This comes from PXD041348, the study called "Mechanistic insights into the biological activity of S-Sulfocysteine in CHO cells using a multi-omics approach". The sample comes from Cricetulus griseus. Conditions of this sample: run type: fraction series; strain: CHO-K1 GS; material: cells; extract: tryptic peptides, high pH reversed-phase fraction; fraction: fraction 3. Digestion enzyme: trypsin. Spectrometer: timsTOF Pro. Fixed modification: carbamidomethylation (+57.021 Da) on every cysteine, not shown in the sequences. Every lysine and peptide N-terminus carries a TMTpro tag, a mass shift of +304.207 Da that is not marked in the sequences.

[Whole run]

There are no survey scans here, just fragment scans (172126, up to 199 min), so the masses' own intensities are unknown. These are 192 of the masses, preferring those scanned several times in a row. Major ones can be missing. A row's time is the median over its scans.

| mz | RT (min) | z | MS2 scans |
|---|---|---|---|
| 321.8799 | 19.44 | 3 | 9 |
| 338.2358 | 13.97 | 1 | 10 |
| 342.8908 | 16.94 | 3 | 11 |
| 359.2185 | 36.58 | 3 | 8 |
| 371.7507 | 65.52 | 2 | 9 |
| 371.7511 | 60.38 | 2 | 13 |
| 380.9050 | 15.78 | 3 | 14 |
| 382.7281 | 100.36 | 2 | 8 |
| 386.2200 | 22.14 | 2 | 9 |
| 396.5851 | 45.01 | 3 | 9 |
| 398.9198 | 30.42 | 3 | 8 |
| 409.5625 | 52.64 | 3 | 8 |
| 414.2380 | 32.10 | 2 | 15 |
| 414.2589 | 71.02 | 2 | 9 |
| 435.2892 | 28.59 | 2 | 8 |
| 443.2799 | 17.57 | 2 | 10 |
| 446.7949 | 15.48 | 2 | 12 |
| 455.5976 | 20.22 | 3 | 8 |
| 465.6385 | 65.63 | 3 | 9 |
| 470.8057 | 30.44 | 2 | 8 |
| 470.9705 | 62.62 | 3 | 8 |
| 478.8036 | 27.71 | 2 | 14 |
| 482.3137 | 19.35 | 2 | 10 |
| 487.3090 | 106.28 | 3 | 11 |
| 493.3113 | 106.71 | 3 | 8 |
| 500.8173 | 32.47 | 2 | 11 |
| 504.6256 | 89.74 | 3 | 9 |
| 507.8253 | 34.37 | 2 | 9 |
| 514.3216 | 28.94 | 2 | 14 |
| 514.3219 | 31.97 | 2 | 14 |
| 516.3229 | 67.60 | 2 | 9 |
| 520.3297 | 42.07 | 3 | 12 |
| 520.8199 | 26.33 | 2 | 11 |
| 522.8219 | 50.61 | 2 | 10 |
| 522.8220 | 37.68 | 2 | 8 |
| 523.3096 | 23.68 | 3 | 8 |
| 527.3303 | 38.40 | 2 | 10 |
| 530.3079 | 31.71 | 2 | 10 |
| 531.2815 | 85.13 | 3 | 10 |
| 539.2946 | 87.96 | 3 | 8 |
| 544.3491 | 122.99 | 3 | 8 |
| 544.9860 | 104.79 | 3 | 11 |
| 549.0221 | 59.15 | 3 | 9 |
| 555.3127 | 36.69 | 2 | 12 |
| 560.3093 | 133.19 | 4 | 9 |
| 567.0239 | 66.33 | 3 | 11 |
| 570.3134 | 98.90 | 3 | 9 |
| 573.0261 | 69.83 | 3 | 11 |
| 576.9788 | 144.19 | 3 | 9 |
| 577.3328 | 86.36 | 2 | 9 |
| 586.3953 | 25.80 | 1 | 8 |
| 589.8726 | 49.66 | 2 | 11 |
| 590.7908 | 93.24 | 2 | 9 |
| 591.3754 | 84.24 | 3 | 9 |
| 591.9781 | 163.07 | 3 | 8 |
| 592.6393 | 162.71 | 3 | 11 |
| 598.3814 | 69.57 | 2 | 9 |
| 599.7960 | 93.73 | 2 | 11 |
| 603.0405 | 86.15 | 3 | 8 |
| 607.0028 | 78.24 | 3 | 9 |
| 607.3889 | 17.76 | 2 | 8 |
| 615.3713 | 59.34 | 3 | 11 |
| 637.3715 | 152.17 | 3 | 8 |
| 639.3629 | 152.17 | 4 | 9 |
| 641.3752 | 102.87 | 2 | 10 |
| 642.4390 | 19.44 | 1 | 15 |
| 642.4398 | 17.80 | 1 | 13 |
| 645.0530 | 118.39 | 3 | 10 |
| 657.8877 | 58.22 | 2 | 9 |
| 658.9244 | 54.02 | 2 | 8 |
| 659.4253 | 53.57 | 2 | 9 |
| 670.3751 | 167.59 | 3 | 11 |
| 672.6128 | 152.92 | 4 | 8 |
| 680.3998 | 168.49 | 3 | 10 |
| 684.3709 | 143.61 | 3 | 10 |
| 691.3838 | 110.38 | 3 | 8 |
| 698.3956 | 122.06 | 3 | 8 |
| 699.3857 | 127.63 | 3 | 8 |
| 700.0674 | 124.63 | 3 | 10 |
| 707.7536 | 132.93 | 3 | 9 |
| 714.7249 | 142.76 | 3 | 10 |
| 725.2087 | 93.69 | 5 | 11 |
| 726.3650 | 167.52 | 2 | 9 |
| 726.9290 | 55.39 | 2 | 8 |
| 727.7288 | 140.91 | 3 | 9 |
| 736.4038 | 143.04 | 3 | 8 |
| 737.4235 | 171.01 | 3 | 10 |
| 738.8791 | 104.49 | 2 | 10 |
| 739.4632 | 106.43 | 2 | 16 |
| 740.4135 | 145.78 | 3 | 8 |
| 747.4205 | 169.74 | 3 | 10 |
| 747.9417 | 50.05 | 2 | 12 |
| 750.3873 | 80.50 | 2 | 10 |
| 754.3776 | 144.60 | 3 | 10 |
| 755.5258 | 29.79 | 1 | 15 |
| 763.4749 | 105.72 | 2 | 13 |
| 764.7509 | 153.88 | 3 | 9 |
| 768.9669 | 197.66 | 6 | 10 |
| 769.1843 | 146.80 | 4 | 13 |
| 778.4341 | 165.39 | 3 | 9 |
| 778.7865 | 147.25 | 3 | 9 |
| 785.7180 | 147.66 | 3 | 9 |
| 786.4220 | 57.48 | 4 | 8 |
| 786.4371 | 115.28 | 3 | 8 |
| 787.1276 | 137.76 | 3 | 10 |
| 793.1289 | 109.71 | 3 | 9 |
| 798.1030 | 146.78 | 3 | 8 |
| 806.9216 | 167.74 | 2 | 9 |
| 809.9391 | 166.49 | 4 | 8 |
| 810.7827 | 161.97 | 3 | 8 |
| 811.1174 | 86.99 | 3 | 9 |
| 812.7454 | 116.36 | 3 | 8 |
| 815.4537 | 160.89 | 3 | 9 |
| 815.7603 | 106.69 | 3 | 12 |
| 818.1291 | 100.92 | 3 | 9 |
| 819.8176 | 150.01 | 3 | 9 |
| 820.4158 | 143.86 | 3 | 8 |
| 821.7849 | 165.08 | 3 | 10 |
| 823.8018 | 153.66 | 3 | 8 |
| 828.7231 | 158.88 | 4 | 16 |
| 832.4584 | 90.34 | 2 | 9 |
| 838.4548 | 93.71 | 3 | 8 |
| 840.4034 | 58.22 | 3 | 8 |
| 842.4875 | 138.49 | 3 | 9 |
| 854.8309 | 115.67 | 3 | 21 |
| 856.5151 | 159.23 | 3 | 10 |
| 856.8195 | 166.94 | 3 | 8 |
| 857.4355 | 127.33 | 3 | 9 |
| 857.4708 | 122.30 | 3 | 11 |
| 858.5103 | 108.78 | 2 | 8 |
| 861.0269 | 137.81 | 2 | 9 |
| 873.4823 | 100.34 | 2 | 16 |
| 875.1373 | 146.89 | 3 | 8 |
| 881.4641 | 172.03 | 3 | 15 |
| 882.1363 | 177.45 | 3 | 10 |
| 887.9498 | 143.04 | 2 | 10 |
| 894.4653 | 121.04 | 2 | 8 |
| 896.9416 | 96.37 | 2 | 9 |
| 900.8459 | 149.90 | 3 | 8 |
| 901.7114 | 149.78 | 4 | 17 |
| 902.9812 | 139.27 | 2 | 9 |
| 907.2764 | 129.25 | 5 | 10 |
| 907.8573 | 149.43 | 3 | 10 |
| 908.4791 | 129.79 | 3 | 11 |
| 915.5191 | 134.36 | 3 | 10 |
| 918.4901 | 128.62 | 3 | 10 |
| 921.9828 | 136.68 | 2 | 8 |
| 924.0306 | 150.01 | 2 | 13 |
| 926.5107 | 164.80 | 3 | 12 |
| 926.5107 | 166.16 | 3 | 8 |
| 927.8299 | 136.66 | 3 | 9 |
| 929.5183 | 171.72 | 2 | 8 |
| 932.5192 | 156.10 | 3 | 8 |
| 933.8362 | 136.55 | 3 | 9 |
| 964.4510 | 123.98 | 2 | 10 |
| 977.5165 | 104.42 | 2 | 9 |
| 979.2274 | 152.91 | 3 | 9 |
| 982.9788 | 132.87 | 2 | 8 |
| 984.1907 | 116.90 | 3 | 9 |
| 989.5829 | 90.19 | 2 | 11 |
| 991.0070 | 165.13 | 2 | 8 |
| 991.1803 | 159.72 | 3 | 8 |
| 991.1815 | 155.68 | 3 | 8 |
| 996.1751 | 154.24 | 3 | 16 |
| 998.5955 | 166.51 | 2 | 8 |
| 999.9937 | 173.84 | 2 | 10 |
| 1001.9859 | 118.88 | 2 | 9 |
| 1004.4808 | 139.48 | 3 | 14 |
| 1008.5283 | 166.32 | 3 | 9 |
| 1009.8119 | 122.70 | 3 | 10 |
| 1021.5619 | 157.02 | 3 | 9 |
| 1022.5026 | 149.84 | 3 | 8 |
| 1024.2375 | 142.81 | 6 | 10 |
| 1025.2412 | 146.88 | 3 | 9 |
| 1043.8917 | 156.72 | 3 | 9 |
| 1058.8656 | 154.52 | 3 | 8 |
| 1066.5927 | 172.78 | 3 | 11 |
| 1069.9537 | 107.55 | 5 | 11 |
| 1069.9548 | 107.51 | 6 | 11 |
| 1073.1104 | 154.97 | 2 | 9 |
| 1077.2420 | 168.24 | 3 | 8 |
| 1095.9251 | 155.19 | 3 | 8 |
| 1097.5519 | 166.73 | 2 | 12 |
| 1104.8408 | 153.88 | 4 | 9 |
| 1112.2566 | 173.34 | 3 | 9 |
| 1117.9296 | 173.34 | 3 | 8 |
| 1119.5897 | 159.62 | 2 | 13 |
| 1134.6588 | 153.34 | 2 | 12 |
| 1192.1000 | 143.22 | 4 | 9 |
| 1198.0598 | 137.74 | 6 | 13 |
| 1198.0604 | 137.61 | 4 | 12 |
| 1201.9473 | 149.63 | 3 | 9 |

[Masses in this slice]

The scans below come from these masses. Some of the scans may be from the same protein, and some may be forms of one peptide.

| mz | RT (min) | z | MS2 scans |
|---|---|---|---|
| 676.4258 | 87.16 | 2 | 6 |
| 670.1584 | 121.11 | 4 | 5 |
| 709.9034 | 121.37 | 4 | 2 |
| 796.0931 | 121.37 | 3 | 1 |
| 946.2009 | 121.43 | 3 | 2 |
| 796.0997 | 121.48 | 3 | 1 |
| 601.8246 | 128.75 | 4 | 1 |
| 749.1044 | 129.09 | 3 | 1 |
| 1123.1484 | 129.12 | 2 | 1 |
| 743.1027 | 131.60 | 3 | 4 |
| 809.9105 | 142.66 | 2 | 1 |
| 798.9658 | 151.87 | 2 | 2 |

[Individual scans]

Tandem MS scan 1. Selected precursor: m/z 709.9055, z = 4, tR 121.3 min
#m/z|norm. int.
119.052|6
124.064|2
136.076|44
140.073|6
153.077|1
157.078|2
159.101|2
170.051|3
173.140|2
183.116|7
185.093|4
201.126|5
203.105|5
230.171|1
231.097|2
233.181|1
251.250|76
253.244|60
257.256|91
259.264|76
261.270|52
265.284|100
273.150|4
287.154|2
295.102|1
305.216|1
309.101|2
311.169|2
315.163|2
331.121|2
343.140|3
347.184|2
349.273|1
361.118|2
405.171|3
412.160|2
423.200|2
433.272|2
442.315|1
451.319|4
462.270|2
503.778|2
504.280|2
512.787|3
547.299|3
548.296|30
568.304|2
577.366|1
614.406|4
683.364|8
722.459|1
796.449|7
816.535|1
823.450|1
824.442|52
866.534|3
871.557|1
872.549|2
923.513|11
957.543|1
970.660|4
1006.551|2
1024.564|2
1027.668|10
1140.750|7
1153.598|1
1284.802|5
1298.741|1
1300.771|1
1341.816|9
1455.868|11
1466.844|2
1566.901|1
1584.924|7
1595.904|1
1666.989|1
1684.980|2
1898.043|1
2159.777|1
Possible sequences:
1. GADYLVTEVENGGSLGSKK	very high
Source protein: Pyruvate kinase (H671_4g13041, A0A098KXC0)
Peak labels: 824.442 [b5] | 136.076 [Imm-Y] | 548.296 [b3] | 923.513 [b6] | 1455.868 [y9] | 1027.668 [y4] | 1341.816 [y8] | 1584.924 [y10] | 796.449 [a5] | 1140.750 [y5] | 1284.802 [y7] | 970.660 [y3] | 451.319 [y1] | 614.406 [y6++] | 315.163 [internal-GGSL] | 1006.551 [b7-H2O] | 1024.564 [b7] | 433.272 [b2] | 442.315 [y2++] | 1666.989 [y11-NH3] | 1566.901 [y10-H2O] | 1153.598 [b8] | 305.216 [tag ion] | 957.543 [y13++]

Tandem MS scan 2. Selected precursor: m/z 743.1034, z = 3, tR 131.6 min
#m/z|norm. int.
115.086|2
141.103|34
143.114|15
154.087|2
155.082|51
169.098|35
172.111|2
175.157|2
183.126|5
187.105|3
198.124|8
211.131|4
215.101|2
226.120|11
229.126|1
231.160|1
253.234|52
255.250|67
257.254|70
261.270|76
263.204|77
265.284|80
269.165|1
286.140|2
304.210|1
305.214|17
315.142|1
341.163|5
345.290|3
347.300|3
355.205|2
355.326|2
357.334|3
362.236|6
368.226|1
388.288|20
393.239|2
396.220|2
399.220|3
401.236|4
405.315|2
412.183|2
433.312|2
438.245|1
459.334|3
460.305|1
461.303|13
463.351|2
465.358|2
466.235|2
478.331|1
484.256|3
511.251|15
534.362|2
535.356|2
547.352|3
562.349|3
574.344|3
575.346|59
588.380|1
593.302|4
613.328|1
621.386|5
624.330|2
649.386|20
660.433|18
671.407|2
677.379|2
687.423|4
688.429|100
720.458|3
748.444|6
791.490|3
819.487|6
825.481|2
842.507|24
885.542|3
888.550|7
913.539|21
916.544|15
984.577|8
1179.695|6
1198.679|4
Possible sequences:
1. GVNLPGAAVDLPAVS[Dehydrated]EK	low
2. GVNLPGAAVDLPAVSE[Dehydrated]K	low
Source protein: Pyruvate kinase (H671_4g13041, A0A098KXC0)
Peak labels for the first candidate: 688.429 [b4] | 575.346 [b3] | 842.507 [b6] | 913.539 [b7] | 649.386 [y3] | 660.433 [a4] | 305.214 [tag ion] | 511.251 [internal-PGAAVD] | 916.544 [y6] | 461.303 [b2] | 226.120 [internal-PGA] | 984.577 [b8] | 748.444 [y4] | 362.236 [b1] | 819.487 [y5] | 401.236 [y5-H2O++] | 1198.679 [b10] | 885.542 [a7] | 547.352 [a3] | 399.220 [internal-AVDL] | 562.349 [y2-H2O] | 286.140 [internal-AVD] | 671.407 [b4-NH3] | 396.220 [internal-PGAAV] | 825.481 [b6-NH3] | 433.312 [a2]

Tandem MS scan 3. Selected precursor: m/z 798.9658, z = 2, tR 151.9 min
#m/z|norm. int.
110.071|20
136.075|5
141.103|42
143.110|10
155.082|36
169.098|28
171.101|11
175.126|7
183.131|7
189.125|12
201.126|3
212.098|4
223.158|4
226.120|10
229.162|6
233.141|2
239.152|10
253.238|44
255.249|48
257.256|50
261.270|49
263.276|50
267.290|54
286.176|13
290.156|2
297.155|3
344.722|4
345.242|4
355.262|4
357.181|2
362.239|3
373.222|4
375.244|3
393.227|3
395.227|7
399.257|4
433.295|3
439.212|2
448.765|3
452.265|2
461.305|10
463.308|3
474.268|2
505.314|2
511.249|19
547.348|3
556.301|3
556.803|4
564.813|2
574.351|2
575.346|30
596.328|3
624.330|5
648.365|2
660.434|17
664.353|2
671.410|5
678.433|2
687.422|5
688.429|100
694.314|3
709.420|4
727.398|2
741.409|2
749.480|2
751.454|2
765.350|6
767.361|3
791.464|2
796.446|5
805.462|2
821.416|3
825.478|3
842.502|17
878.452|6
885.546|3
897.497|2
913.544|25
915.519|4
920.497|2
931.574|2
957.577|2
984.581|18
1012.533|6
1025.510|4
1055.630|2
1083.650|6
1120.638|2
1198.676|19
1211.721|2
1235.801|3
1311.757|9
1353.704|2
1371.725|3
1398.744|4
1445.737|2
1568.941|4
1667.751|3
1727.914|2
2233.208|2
Possible sequences:
1. GVNLPGAAVDLPAV	very high
Source protein: Pyruvate kinase (H671_4g13041, A0A098KXC0)
Peak labels: 688.429 [b4] | 575.346 [b3] | 913.544 [b7] | 511.249 [internal-PGAAVD] | 1198.676 [b10] | 984.581 [b8] | 660.434 [a4] | 842.502 [b6] | 286.176 [y3] | 189.125 [y2] | 226.120 [internal-PGA] | 461.305 [b2] | 1311.757 [b11] | 1083.650 [b9] | 671.410 [b4-NH3] | 399.257 [y4] | 297.155 [internal-PGAA] | 362.239 [b1] | 547.348 [a3] | 825.478 [b6-NH3] | 885.546 [a7]

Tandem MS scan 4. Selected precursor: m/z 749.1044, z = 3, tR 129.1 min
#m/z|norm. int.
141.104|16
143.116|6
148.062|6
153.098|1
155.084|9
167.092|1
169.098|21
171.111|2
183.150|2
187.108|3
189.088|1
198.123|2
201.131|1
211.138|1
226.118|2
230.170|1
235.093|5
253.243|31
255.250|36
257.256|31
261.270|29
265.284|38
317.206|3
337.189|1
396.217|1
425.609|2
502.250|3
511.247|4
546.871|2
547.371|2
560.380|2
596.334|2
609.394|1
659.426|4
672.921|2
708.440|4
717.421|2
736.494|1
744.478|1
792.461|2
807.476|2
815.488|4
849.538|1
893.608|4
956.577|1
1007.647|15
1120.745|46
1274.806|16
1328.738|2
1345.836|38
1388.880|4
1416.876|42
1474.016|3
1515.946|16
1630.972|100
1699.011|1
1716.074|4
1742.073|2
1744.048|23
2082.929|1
Possible sequences:
1. KGVNLPGAAVDLPAVSE	very high
Source protein: Pyruvate kinase (H671_4g13041, A0A098KXC0)
Peak labels: 1630.972 [b11] | 1120.745 [b5] | 1416.876 [b9] | 1345.836 [b8] | 1744.048 [b12] | 169.098 [internal-PA] | 1515.946 [b10] | 1274.806 [b7] | 1007.647 [b4] | 148.062 [y1] | 143.116 [internal-AV-CO] | 235.093 [y2] | 511.247 [internal-PGAAVD] | 1388.880 [a9] | 893.608 [b3] | 502.250 [y5] | 187.108 [internal-VS] | 807.476 [b11-NH3++] | 171.111 [internal-AV] | 226.118 [internal-PGA] | 956.577 [b14++] | 609.394 [b6++]

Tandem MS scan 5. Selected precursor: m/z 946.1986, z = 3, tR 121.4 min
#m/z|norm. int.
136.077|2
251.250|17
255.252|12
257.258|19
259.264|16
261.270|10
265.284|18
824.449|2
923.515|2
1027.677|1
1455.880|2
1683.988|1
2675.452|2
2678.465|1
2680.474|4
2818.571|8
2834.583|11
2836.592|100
Same neutral mass as scan 1, at another charge and at about the same time. Recurring here: scan 1's b5, b6, y4 and y9.
Possible sequences:
1. GADYLVTEVENGGSLGSKK	high
Source protein: Pyruvate kinase (H671_4g13041, A0A098KXC0)
Peak labels: 2836.592 [p] | 136.077 [Imm-Y] | 923.515 [b6] | 1455.880 [y9] | 824.449 [b5] | 1027.677 [y4] | 1683.988 [y11]

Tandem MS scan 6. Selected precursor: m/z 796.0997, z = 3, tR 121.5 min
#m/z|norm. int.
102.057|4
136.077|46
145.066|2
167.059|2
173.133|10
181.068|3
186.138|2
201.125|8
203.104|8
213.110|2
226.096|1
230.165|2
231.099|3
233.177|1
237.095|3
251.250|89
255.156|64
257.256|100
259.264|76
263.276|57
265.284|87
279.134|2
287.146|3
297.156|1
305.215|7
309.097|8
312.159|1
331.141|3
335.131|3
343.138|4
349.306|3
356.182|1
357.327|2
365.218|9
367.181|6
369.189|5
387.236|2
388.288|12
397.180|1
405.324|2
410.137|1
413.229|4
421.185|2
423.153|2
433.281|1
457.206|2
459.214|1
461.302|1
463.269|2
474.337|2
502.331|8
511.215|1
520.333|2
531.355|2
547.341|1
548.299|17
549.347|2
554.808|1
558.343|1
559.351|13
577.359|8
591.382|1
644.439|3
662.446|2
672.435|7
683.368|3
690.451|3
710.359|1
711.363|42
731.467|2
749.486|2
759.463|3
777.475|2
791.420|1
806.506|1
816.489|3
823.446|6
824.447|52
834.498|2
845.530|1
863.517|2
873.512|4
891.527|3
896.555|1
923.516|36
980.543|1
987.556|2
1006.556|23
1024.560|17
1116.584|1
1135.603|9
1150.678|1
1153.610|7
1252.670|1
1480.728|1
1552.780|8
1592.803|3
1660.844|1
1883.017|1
Relative to scan 1, the neutral mass is about 450.32 Da lighter. Shared peaks include that scan's b3, b5, b6, b7 and b8. Moved by the same mass: scan 1's y3 to 520.333 (y2 here), y4 to 577.359 (y3 here), y5 to 690.451 (y4 here), y7 to 834.498 (y6 here).
Possible sequences:
1. GADYLVTEVENGGSLGS[Dehydrated]K	high
Source protein: Pyruvate kinase (H671_4g13041, A0A098KXC0)
Peak labels: 824.447 [b5] | 136.077 [Imm-Y] | 711.363 [b4] | 923.516 [b6] | 1006.556 [b7-H2O] | 1024.560 [b7] | 548.299 [b3] | 559.351 [y3-H2O] | 1135.603 [b8-H2O] | 502.331 [y2-H2O] | 577.359 [y3] | 1552.780 [b12] | 305.215 [tag ion] | 1153.610 [b8] | 672.435 [y4-H2O] | 873.512 [y7-H2O] | 683.368 [a4] | 891.527 [y7] | 690.451 [y4] | 759.463 [y5-H2O] | 816.489 [y6-H2O] | 834.498 [y6] | 987.556 [y8-H2O] | 777.475 [y5] | 520.333 [y2] | 1252.670 [b9] | 1116.584 [y9-H2O]

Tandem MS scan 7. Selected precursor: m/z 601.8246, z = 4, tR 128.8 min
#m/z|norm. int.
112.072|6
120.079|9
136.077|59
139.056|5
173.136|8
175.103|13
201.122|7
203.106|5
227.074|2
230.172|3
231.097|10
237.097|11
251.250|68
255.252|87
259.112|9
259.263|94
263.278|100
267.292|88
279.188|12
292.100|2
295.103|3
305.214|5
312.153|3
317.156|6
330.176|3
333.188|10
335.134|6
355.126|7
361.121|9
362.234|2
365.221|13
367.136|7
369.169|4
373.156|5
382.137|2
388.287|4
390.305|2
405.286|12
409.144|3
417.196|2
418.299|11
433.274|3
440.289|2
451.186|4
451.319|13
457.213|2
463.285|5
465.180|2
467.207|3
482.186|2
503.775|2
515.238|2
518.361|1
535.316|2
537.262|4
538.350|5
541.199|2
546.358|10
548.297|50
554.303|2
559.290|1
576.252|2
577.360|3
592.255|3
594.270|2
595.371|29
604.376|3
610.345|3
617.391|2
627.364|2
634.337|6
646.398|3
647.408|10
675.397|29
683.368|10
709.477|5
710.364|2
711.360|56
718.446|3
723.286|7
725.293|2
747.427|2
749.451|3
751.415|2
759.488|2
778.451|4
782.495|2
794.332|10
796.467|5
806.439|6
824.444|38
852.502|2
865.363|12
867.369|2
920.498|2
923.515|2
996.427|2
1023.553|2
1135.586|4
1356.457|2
Relative to scan 6, the neutral mass is about 17.99 Da heavier. Shared peaks include that scan's b3, b4, b5 and b6. Moved by the same mass: scan 6's y6 to 852.502.
Possible sequences:
1. GADYLVTEVENGGSLGSK	very high
Source protein: Pyruvate kinase (H671_4g13041, A0A098KXC0)
Peak labels: 136.077 [Imm-Y] | 711.360 [b4] | 548.297 [b3] | 824.444 [b5] | 595.371 [y3] | 451.319 [y1] | 683.368 [a4] | 806.439 [b5-H2O] | 305.214 [tag ion] | 538.350 [y2] | 1135.586 [b8-H2O] | 433.274 [b2] | 577.360 [y3-H2O] | 362.234 [b1] | 923.515 [b6] | 852.502 [y6] | 503.775 [y8-NH3++]

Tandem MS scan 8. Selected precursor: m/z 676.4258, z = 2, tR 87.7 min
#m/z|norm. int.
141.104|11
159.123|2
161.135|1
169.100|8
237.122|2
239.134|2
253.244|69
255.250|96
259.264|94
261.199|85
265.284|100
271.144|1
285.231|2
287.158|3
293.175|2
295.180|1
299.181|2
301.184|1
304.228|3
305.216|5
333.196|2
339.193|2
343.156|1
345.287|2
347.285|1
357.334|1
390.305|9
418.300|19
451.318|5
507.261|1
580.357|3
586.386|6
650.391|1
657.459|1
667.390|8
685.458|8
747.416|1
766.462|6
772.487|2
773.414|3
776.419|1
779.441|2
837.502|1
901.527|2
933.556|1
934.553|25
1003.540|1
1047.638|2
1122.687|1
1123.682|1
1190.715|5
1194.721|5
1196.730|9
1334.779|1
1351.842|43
Possible sequences:
1. LPAVSEK	high
Source protein: Pyruvate kinase (H671_4g13041, A0A098KXC0)
Peak labels: 1351.842 [p] | 934.553 [y6] | 418.300 [b1] | 390.305 [a1] | 667.390 [y3] | 685.458 [b4] | 586.386 [b3] | 766.462 [y4] | 305.216 [tag ion] | 451.318 [y1] | 580.357 [y2] | 772.487 [b5] | 901.527 [b6] | 837.502 [y5] | 657.459 [a4]

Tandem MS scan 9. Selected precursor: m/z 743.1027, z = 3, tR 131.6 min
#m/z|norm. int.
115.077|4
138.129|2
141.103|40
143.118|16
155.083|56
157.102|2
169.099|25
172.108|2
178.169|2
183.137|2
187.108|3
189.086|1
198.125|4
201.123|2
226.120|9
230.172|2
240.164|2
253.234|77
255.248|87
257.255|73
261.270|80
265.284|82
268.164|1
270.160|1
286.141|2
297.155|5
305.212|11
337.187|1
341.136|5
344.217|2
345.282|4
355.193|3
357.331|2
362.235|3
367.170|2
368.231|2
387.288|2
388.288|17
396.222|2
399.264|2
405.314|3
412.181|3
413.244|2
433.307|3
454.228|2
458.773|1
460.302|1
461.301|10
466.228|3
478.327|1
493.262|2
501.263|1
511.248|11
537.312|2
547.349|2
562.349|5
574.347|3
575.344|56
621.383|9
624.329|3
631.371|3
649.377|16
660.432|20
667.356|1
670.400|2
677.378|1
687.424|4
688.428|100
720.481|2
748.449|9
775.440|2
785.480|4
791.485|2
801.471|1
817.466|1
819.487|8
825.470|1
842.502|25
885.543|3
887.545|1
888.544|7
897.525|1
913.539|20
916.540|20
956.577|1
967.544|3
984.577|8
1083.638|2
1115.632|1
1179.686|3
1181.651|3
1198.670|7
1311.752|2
Relative to scan 3, this peptide measures about 630.37 Da heavier. Recurring here: that scan's b3, b4, b6, b7, b8, b9, b10 and b11. Shifted by that mass: scan 3's y2 to 819.487 (y5 here), y3 to 916.540 (y6 here).
Possible sequences:
1. GVNLPGAAVDLPAVSE[Dehydrated]K	low
2. GVNLPGAAVDLPAVS[Dehydrated]EK	very low
Source protein: Pyruvate kinase (H671_4g13041, A0A098KXC0)
Peak labels for the first candidate: 688.428 [b4] | 575.344 [b3] | 842.502 [b6] | 913.539 [b7] | 660.432 [a4] | 916.540 [y6] | 649.377 [y3] | 511.248 [internal-PGAAVD] | 305.212 [tag ion] | 461.301 [b2] | 748.449 [y4] | 819.487 [y5] | 984.577 [b8] | 1198.670 [b10] | 562.349 [y2] | 297.155 [internal-PGAA] | 785.480 [b5] | 967.544 [b8-NH3] | 1181.651 [b10-NH3] | 362.235 [b1] | 433.307 [a2] | 355.193 [internal-PAVS] | 631.371 [y3-H2O] | 885.543 [a7] | 466.228 [internal-PAVSE[Dehydrated]] | 286.141 [internal-AVD] | 396.222 [internal-PGAAV] | 547.349 [a3] | 1083.638 [b9] | 1311.752 [b11] | 825.470 [b6-NH3] | 268.164 [internal-LPG] | 458.773 [y6++] | 956.577 [a8] | 801.471 [y5-H2O]

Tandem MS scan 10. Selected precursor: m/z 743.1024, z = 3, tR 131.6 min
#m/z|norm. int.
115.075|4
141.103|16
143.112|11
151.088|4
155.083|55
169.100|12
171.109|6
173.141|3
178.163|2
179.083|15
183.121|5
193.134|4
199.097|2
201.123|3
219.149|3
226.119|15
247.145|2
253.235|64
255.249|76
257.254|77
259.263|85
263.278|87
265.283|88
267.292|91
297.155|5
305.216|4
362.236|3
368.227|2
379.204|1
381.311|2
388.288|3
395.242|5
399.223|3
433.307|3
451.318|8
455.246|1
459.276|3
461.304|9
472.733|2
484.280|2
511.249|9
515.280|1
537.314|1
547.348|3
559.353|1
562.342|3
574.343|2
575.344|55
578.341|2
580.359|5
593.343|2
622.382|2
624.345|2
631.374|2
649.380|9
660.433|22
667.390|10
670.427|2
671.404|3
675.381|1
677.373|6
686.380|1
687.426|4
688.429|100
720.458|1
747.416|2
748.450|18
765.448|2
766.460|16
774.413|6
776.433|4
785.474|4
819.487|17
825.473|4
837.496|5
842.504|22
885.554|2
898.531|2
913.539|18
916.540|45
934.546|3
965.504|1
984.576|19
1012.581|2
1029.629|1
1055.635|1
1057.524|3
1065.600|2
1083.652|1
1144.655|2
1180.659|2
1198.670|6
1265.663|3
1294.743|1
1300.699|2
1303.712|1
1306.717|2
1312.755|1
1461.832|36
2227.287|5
Compared with scan 3, the neutral mass is about 630.37 Da heavier. The peaks in common include that scan's b2, b3, b4, b6, b7, b8, b9 and b10. Moved by the same mass: scan 3's y2 to 819.487 (y5 here), y3 to 916.540 (y6 here), y4 to 1029.629 (y7 here).
Possible sequences:
1. GVNLPGAAVDLPAVS[Dehydrated]EK	low
Source protein: Pyruvate kinase (H671_4g13041, A0A098KXC0), if the peptide is right
Peak labels: 688.429 [b4] | 575.344 [b3] | 916.540 [y6] | 1461.832 [b13-H2O] | 842.504 [b6] | 660.433 [a4] | 984.576 [b8] | 913.539 [b7] | 748.450 [y4] | 819.487 [y5] | 226.119 [internal-PGA] | 461.304 [b2] | 649.380 [y3] | 511.249 [internal-PGAAVD] | 451.318 [y1] | 1198.670 [b10] | 297.155 [internal-PGAA] | 580.359 [y2] | 2227.287 [p] | 825.473 [b6-NH3] | 305.216 [tag ion] | 785.474 [b5] | 362.236 [b1] | 671.404 [b4-NH3] | 433.307 [a2] | 547.348 [a3] | 399.223 [internal-AVDL] | 1144.655 [y8] | 631.374 [y3-H2O] | 898.531 [y6-H2O] | 1180.659 [b10-H2O] | 670.427 [b4-H2O] | 1029.629 [y7] | 1083.652 [b9] | 1294.743 [b11-NH3]

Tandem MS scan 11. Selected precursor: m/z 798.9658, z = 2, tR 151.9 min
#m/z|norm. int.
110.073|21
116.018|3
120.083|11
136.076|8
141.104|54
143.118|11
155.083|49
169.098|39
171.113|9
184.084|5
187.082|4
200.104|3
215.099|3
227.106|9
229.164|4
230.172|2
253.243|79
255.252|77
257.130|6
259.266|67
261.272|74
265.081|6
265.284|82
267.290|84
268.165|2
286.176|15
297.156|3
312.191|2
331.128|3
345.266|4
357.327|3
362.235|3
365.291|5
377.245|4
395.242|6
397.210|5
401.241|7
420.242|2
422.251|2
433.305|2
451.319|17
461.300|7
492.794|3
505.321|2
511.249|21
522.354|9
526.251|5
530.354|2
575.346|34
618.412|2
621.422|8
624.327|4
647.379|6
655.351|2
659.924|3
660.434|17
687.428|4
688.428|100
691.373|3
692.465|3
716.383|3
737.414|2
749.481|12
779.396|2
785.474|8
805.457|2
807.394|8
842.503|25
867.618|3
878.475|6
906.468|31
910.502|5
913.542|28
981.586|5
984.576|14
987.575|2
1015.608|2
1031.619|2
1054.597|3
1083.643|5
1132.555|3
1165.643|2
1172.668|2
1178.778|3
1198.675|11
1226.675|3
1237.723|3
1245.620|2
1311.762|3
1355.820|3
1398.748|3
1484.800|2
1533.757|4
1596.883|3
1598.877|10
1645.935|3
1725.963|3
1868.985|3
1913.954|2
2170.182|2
The same precursor as scan 3 and at about the same time. The peaks in common include scan 3's b4, b6, b7, b8, b9, b10, b11 and y3.
Possible sequences:
1. GVNLPGAAVDLPAV	very high
Source protein: Pyruvate kinase (H671_4g13041, A0A098KXC0)
Peak labels: 688.428 [b4] | 575.346 [b3] | 913.542 [b7] | 842.503 [b6] | 511.249 [internal-PGAAVD] | 660.434 [a4] | 286.176 [y3] | 984.576 [b8] | 1198.675 [b10] | 171.113 [y2-H2O] | 785.474 [b5] | 461.300 [b2] | 397.210 [internal-DLPA] | 1083.643 [b9] | 297.156 [internal-PGAA] | 362.235 [b1] | 1311.762 [b11] | 200.104 [internal-GAA] | 737.414 [y8-H2O] | 268.165 [y3-H2O] | 433.305 [a2]

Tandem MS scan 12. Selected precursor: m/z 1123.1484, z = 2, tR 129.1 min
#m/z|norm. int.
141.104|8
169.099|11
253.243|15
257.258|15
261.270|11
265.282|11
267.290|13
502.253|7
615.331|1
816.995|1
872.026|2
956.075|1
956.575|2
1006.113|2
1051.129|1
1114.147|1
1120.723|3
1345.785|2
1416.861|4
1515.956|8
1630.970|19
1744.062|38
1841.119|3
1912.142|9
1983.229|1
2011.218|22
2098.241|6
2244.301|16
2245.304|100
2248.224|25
Same neutral mass as scan 4, in a different charge state and at about the same time. Recurring here: that scan's b5, b9, b10, b11, b12, b14++ and y5.
Possible sequences:
1. KGVNLPGAAVDLPAVSE	very high
Source protein: Pyruvate kinase (H671_4g13041, A0A098KXC0)
Peak labels: 2245.304 [p] | 1744.062 [b12] | 2011.218 [b15] | 1630.970 [b11] | 1912.142 [b14] | 1515.956 [b10] | 502.253 [y5] | 2098.241 [b16] | 1416.861 [b9] | 1120.723 [b5] | 1841.119 [b13] | 956.575 [b14++] | 1006.113 [b15++] | 1114.147 [p-H2O++] | 615.331 [y6]

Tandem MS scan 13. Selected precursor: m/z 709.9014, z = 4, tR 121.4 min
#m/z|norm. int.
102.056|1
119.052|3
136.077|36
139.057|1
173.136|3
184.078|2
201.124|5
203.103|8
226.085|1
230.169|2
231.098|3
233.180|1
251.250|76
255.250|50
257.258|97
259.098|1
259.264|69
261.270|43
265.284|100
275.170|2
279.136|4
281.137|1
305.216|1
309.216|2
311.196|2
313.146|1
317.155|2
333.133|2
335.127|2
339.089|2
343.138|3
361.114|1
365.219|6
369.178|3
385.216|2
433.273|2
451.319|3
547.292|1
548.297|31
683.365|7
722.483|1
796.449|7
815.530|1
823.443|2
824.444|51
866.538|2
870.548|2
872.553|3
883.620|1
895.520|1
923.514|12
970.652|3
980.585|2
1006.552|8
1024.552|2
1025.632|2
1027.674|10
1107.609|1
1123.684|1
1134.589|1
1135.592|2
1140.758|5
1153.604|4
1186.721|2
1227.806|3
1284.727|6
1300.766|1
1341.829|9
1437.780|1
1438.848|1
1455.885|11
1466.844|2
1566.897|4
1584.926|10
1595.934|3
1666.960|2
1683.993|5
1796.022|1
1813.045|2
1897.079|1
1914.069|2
Same neutral mass as scan 5, at another charge and at about the same time. Recurring here: scan 5's b5, b6, y4, y9 and y11.
Possible sequences:
1. GADYLVTEVENGGSLGSKK	very high
Source protein: Pyruvate kinase (H671_4g13041, A0A098KXC0)
Peak labels: 824.444 [b5] | 136.077 [Imm-Y] | 548.297 [b3] | 923.514 [b6] | 1455.885 [y9] | 1584.926 [y10] | 1027.674 [y4] | 1341.829 [y8] | 1006.552 [b7-H2O] | 796.449 [a5] | 1683.993 [y11] | 1140.758 [y5] | 1153.604 [b8] | 1566.897 [y10-H2O] | 451.319 [y1] | 1227.806 [y6] | 970.652 [y3] | 1024.552 [b7] | 1135.592 [b8-H2O] | 1666.960 [y11-NH3] | 433.273 [b2] | 1914.069 [y13] | 1813.045 [y12] | 102.056 [Imm-E] | 305.216 [tag ion] | 895.520 [a6] | 883.620 [y2] | 1796.022 [y12-NH3] | 1438.848 [y9-NH3]

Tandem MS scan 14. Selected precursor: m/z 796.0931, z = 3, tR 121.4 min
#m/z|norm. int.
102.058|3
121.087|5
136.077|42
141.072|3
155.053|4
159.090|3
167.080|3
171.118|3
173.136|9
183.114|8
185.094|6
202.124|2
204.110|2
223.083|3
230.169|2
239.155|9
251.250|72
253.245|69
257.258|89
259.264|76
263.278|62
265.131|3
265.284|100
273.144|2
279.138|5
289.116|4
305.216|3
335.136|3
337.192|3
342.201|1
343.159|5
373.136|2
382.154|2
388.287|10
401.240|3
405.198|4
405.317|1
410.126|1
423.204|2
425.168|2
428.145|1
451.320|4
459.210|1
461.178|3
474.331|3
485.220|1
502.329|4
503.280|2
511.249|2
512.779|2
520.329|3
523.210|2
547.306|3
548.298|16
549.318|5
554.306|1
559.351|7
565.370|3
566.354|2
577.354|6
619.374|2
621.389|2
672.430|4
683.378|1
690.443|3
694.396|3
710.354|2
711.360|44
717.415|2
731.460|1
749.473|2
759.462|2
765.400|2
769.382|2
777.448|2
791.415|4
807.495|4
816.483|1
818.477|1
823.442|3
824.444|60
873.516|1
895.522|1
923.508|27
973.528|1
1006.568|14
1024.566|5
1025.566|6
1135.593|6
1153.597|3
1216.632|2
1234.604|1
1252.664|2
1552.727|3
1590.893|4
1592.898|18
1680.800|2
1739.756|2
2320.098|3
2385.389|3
Same precursor as scan 6 and at about the same time. The peaks in common include scan 6's b5, b6, b7, b8, b9, y2, y3 and y4.
Possible sequences:
1. GADYLVTEVENGGSLGS[Dehydrated]K	high
Source protein: Pyruvate kinase (H671_4g13041, A0A098KXC0)
Peak labels: 824.444 [b5] | 711.360 [b4] | 136.077 [Imm-Y] | 923.508 [b6] | 548.298 [b3] | 559.351 [y3-H2O] | 577.354 [y3] | 1135.593 [b8-H2O] | 1025.566 [b7 iso1] | 343.159 [internal-VEN] | 1024.566 [b7] | 672.430 [y4-H2O] | 451.320 [y1] | 502.329 [y2-H2O] | 690.443 [y4] | 1153.597 [b8] | 520.329 [y2] | 503.280 [y8++] | 1252.664 [b9] | 1216.632 [y10-NH3] | 759.462 [y5-H2O] | 873.516 [y7-H2O] | 816.483 [y6-H2O] | 895.522 [a6]

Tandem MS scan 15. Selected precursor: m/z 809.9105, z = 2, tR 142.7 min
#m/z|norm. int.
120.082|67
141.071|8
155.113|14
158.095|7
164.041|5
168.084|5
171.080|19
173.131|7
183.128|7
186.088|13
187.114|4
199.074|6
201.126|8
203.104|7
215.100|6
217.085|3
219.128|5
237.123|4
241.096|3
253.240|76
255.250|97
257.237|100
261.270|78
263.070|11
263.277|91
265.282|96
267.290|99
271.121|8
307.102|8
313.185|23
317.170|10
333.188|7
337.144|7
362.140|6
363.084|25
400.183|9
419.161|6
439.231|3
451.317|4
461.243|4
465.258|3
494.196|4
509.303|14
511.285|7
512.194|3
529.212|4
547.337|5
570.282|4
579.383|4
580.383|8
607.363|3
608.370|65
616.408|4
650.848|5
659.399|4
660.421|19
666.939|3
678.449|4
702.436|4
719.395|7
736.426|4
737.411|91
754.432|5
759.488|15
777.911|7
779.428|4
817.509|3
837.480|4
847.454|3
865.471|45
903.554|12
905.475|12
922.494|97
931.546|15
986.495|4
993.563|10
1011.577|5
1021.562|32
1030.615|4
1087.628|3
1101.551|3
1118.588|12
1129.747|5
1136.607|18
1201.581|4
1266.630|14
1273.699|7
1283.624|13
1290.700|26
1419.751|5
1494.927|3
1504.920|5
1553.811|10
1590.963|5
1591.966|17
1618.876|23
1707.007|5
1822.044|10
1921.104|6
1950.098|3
Possible sequences:
1. FGVEQGVDM[Oxidation]VFA	very high
Source protein: Pyruvate kinase (H671_4g13041, A0A098KXC0)
Peak labels: 922.494 [b6] | 737.411 [b4] | 120.082 [Imm-F] | 608.370 [b3] | 865.471 [b5] | 1021.562 [b7] | 509.303 [b2] | 1283.624 [b9] | 905.475 [b6-NH3] | 1118.588 [b8-H2O] | 993.563 [a7] | 400.183 [internal-QGVD] | 777.911 [p-CH4SO++] | 419.161 [internal-GVDM[Oxidation]] | 362.140 [internal-VDM[Oxidation]] | 837.480 [a5] | 237.123 [y2] | 847.454 [b5-H2O]

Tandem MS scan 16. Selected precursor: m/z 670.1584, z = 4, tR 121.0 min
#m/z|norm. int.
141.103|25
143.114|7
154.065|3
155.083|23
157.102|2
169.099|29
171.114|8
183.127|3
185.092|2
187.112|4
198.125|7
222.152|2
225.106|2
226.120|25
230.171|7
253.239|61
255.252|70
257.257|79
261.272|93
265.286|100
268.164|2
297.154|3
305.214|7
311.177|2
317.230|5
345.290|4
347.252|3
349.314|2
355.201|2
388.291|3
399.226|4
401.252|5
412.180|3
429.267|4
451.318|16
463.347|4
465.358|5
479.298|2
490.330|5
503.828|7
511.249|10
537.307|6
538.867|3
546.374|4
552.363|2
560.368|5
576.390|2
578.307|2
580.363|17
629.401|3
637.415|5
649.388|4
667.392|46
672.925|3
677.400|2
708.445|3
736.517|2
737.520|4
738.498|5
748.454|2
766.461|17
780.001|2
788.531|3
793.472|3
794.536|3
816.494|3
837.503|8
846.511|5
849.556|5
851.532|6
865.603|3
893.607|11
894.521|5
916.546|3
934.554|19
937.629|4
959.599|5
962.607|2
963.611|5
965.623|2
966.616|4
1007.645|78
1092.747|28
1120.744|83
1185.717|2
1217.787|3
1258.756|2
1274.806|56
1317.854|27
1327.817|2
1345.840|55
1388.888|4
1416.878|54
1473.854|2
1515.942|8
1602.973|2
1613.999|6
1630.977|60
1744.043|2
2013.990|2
Relative to scan 4, the neutral mass is about 432.31 Da heavier. The peaks in common include scan 4's b4, b5, b7, b8, b9, b10, b11 and b12. Moved by the same mass: that scan's y1 to 580.363 (y2 here), y2 to 667.392 (y3 here), y5 to 934.554 (y6 here).
Possible sequences:
1. KGVNLPGAAVDLPAVSEK	very high
Source protein: Pyruvate kinase (H671_4g13041, A0A098KXC0)
Peak labels: 1120.744 [b5] | 1007.645 [b4] | 1630.977 [b11] | 1274.806 [b7] | 1345.840 [b8] | 1416.878 [b9] | 667.392 [y3] | 1317.854 [a8] | 226.120 [internal-PGA] | 155.083 [internal-PG] | 934.554 [y6] | 766.461 [y4] | 580.363 [y2] | 451.318 [y1] | 893.607 [b3] | 511.249 [internal-PGAAVD] | 1515.942 [b10] | 837.503 [y5] | 171.114 [internal-AV] | 305.214 [tag ion] | 737.520 [b1] | 399.226 [internal-AVDL] | 1388.888 [a9] | 649.388 [y3-H2O] | 865.603 [a3] | 629.401 [b7-NH3++] | 297.154 [internal-PGAA] | 794.536 [b2] | 916.546 [y6-H2O] | 1217.787 [b6] | 1744.043 [b12] | 1327.817 [b8-H2O] | 552.363 [b5-NH3++] | 1602.973 [a11] | 268.164 [internal-LPG] | 748.454 [y4-H2O]

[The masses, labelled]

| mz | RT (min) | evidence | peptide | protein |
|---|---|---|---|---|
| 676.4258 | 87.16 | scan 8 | LPAVSEK | Pyruvate kinase (A0A098KXC0) |
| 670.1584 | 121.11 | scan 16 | KGVNLPGAAVDLPAVSEK | Pyruvate kinase (A0A098KXC0) |
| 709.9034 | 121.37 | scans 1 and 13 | GADYLVTEVENGGSLGSKK | Pyruvate kinase (A0A098KXC0) |
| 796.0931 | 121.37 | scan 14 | GADYLVTEVENGGSLGS[Dehydrated]K | Pyruvate kinase (A0A098KXC0) |
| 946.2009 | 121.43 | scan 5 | GADYLVTEVENGGSLGSKK | Pyruvate kinase (A0A098KXC0) |
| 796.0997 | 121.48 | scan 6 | GADYLVTEVENGGSLGS[Dehydrated]K | Pyruvate kinase (A0A098KXC0) |
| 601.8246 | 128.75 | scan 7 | GADYLVTEVENGGSLGSK | Pyruvate kinase (A0A098KXC0) |
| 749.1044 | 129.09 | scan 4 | KGVNLPGAAVDLPAVSE | Pyruvate kinase (A0A098KXC0) |
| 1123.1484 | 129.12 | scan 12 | KGVNLPGAAVDLPAVSE | Pyruvate kinase (A0A098KXC0) |
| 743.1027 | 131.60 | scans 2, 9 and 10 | GVNLPGAAVDLPAVSE[Dehydrated]K (site uncertain) | Pyruvate kinase (A0A098KXC0) |
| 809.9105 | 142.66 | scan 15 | FGVEQGVDM[Oxidation]VFA | Pyruvate kinase (A0A098KXC0) |
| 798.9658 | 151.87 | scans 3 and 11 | GVNLPGAAVDLPAV | Pyruvate kinase (A0A098KXC0) |

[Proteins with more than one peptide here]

- Scans 1, 2, 3, 4, 5, 6, 7, 8, 9, 11, 12, 13, 14, 15 and 16: 8 peptides of Pyruvate kinase (H671_4g13041, A0A098KXC0). These scans cover residues 295-330 and 337-348 of its 745 residues. Scan 10 may belong here too.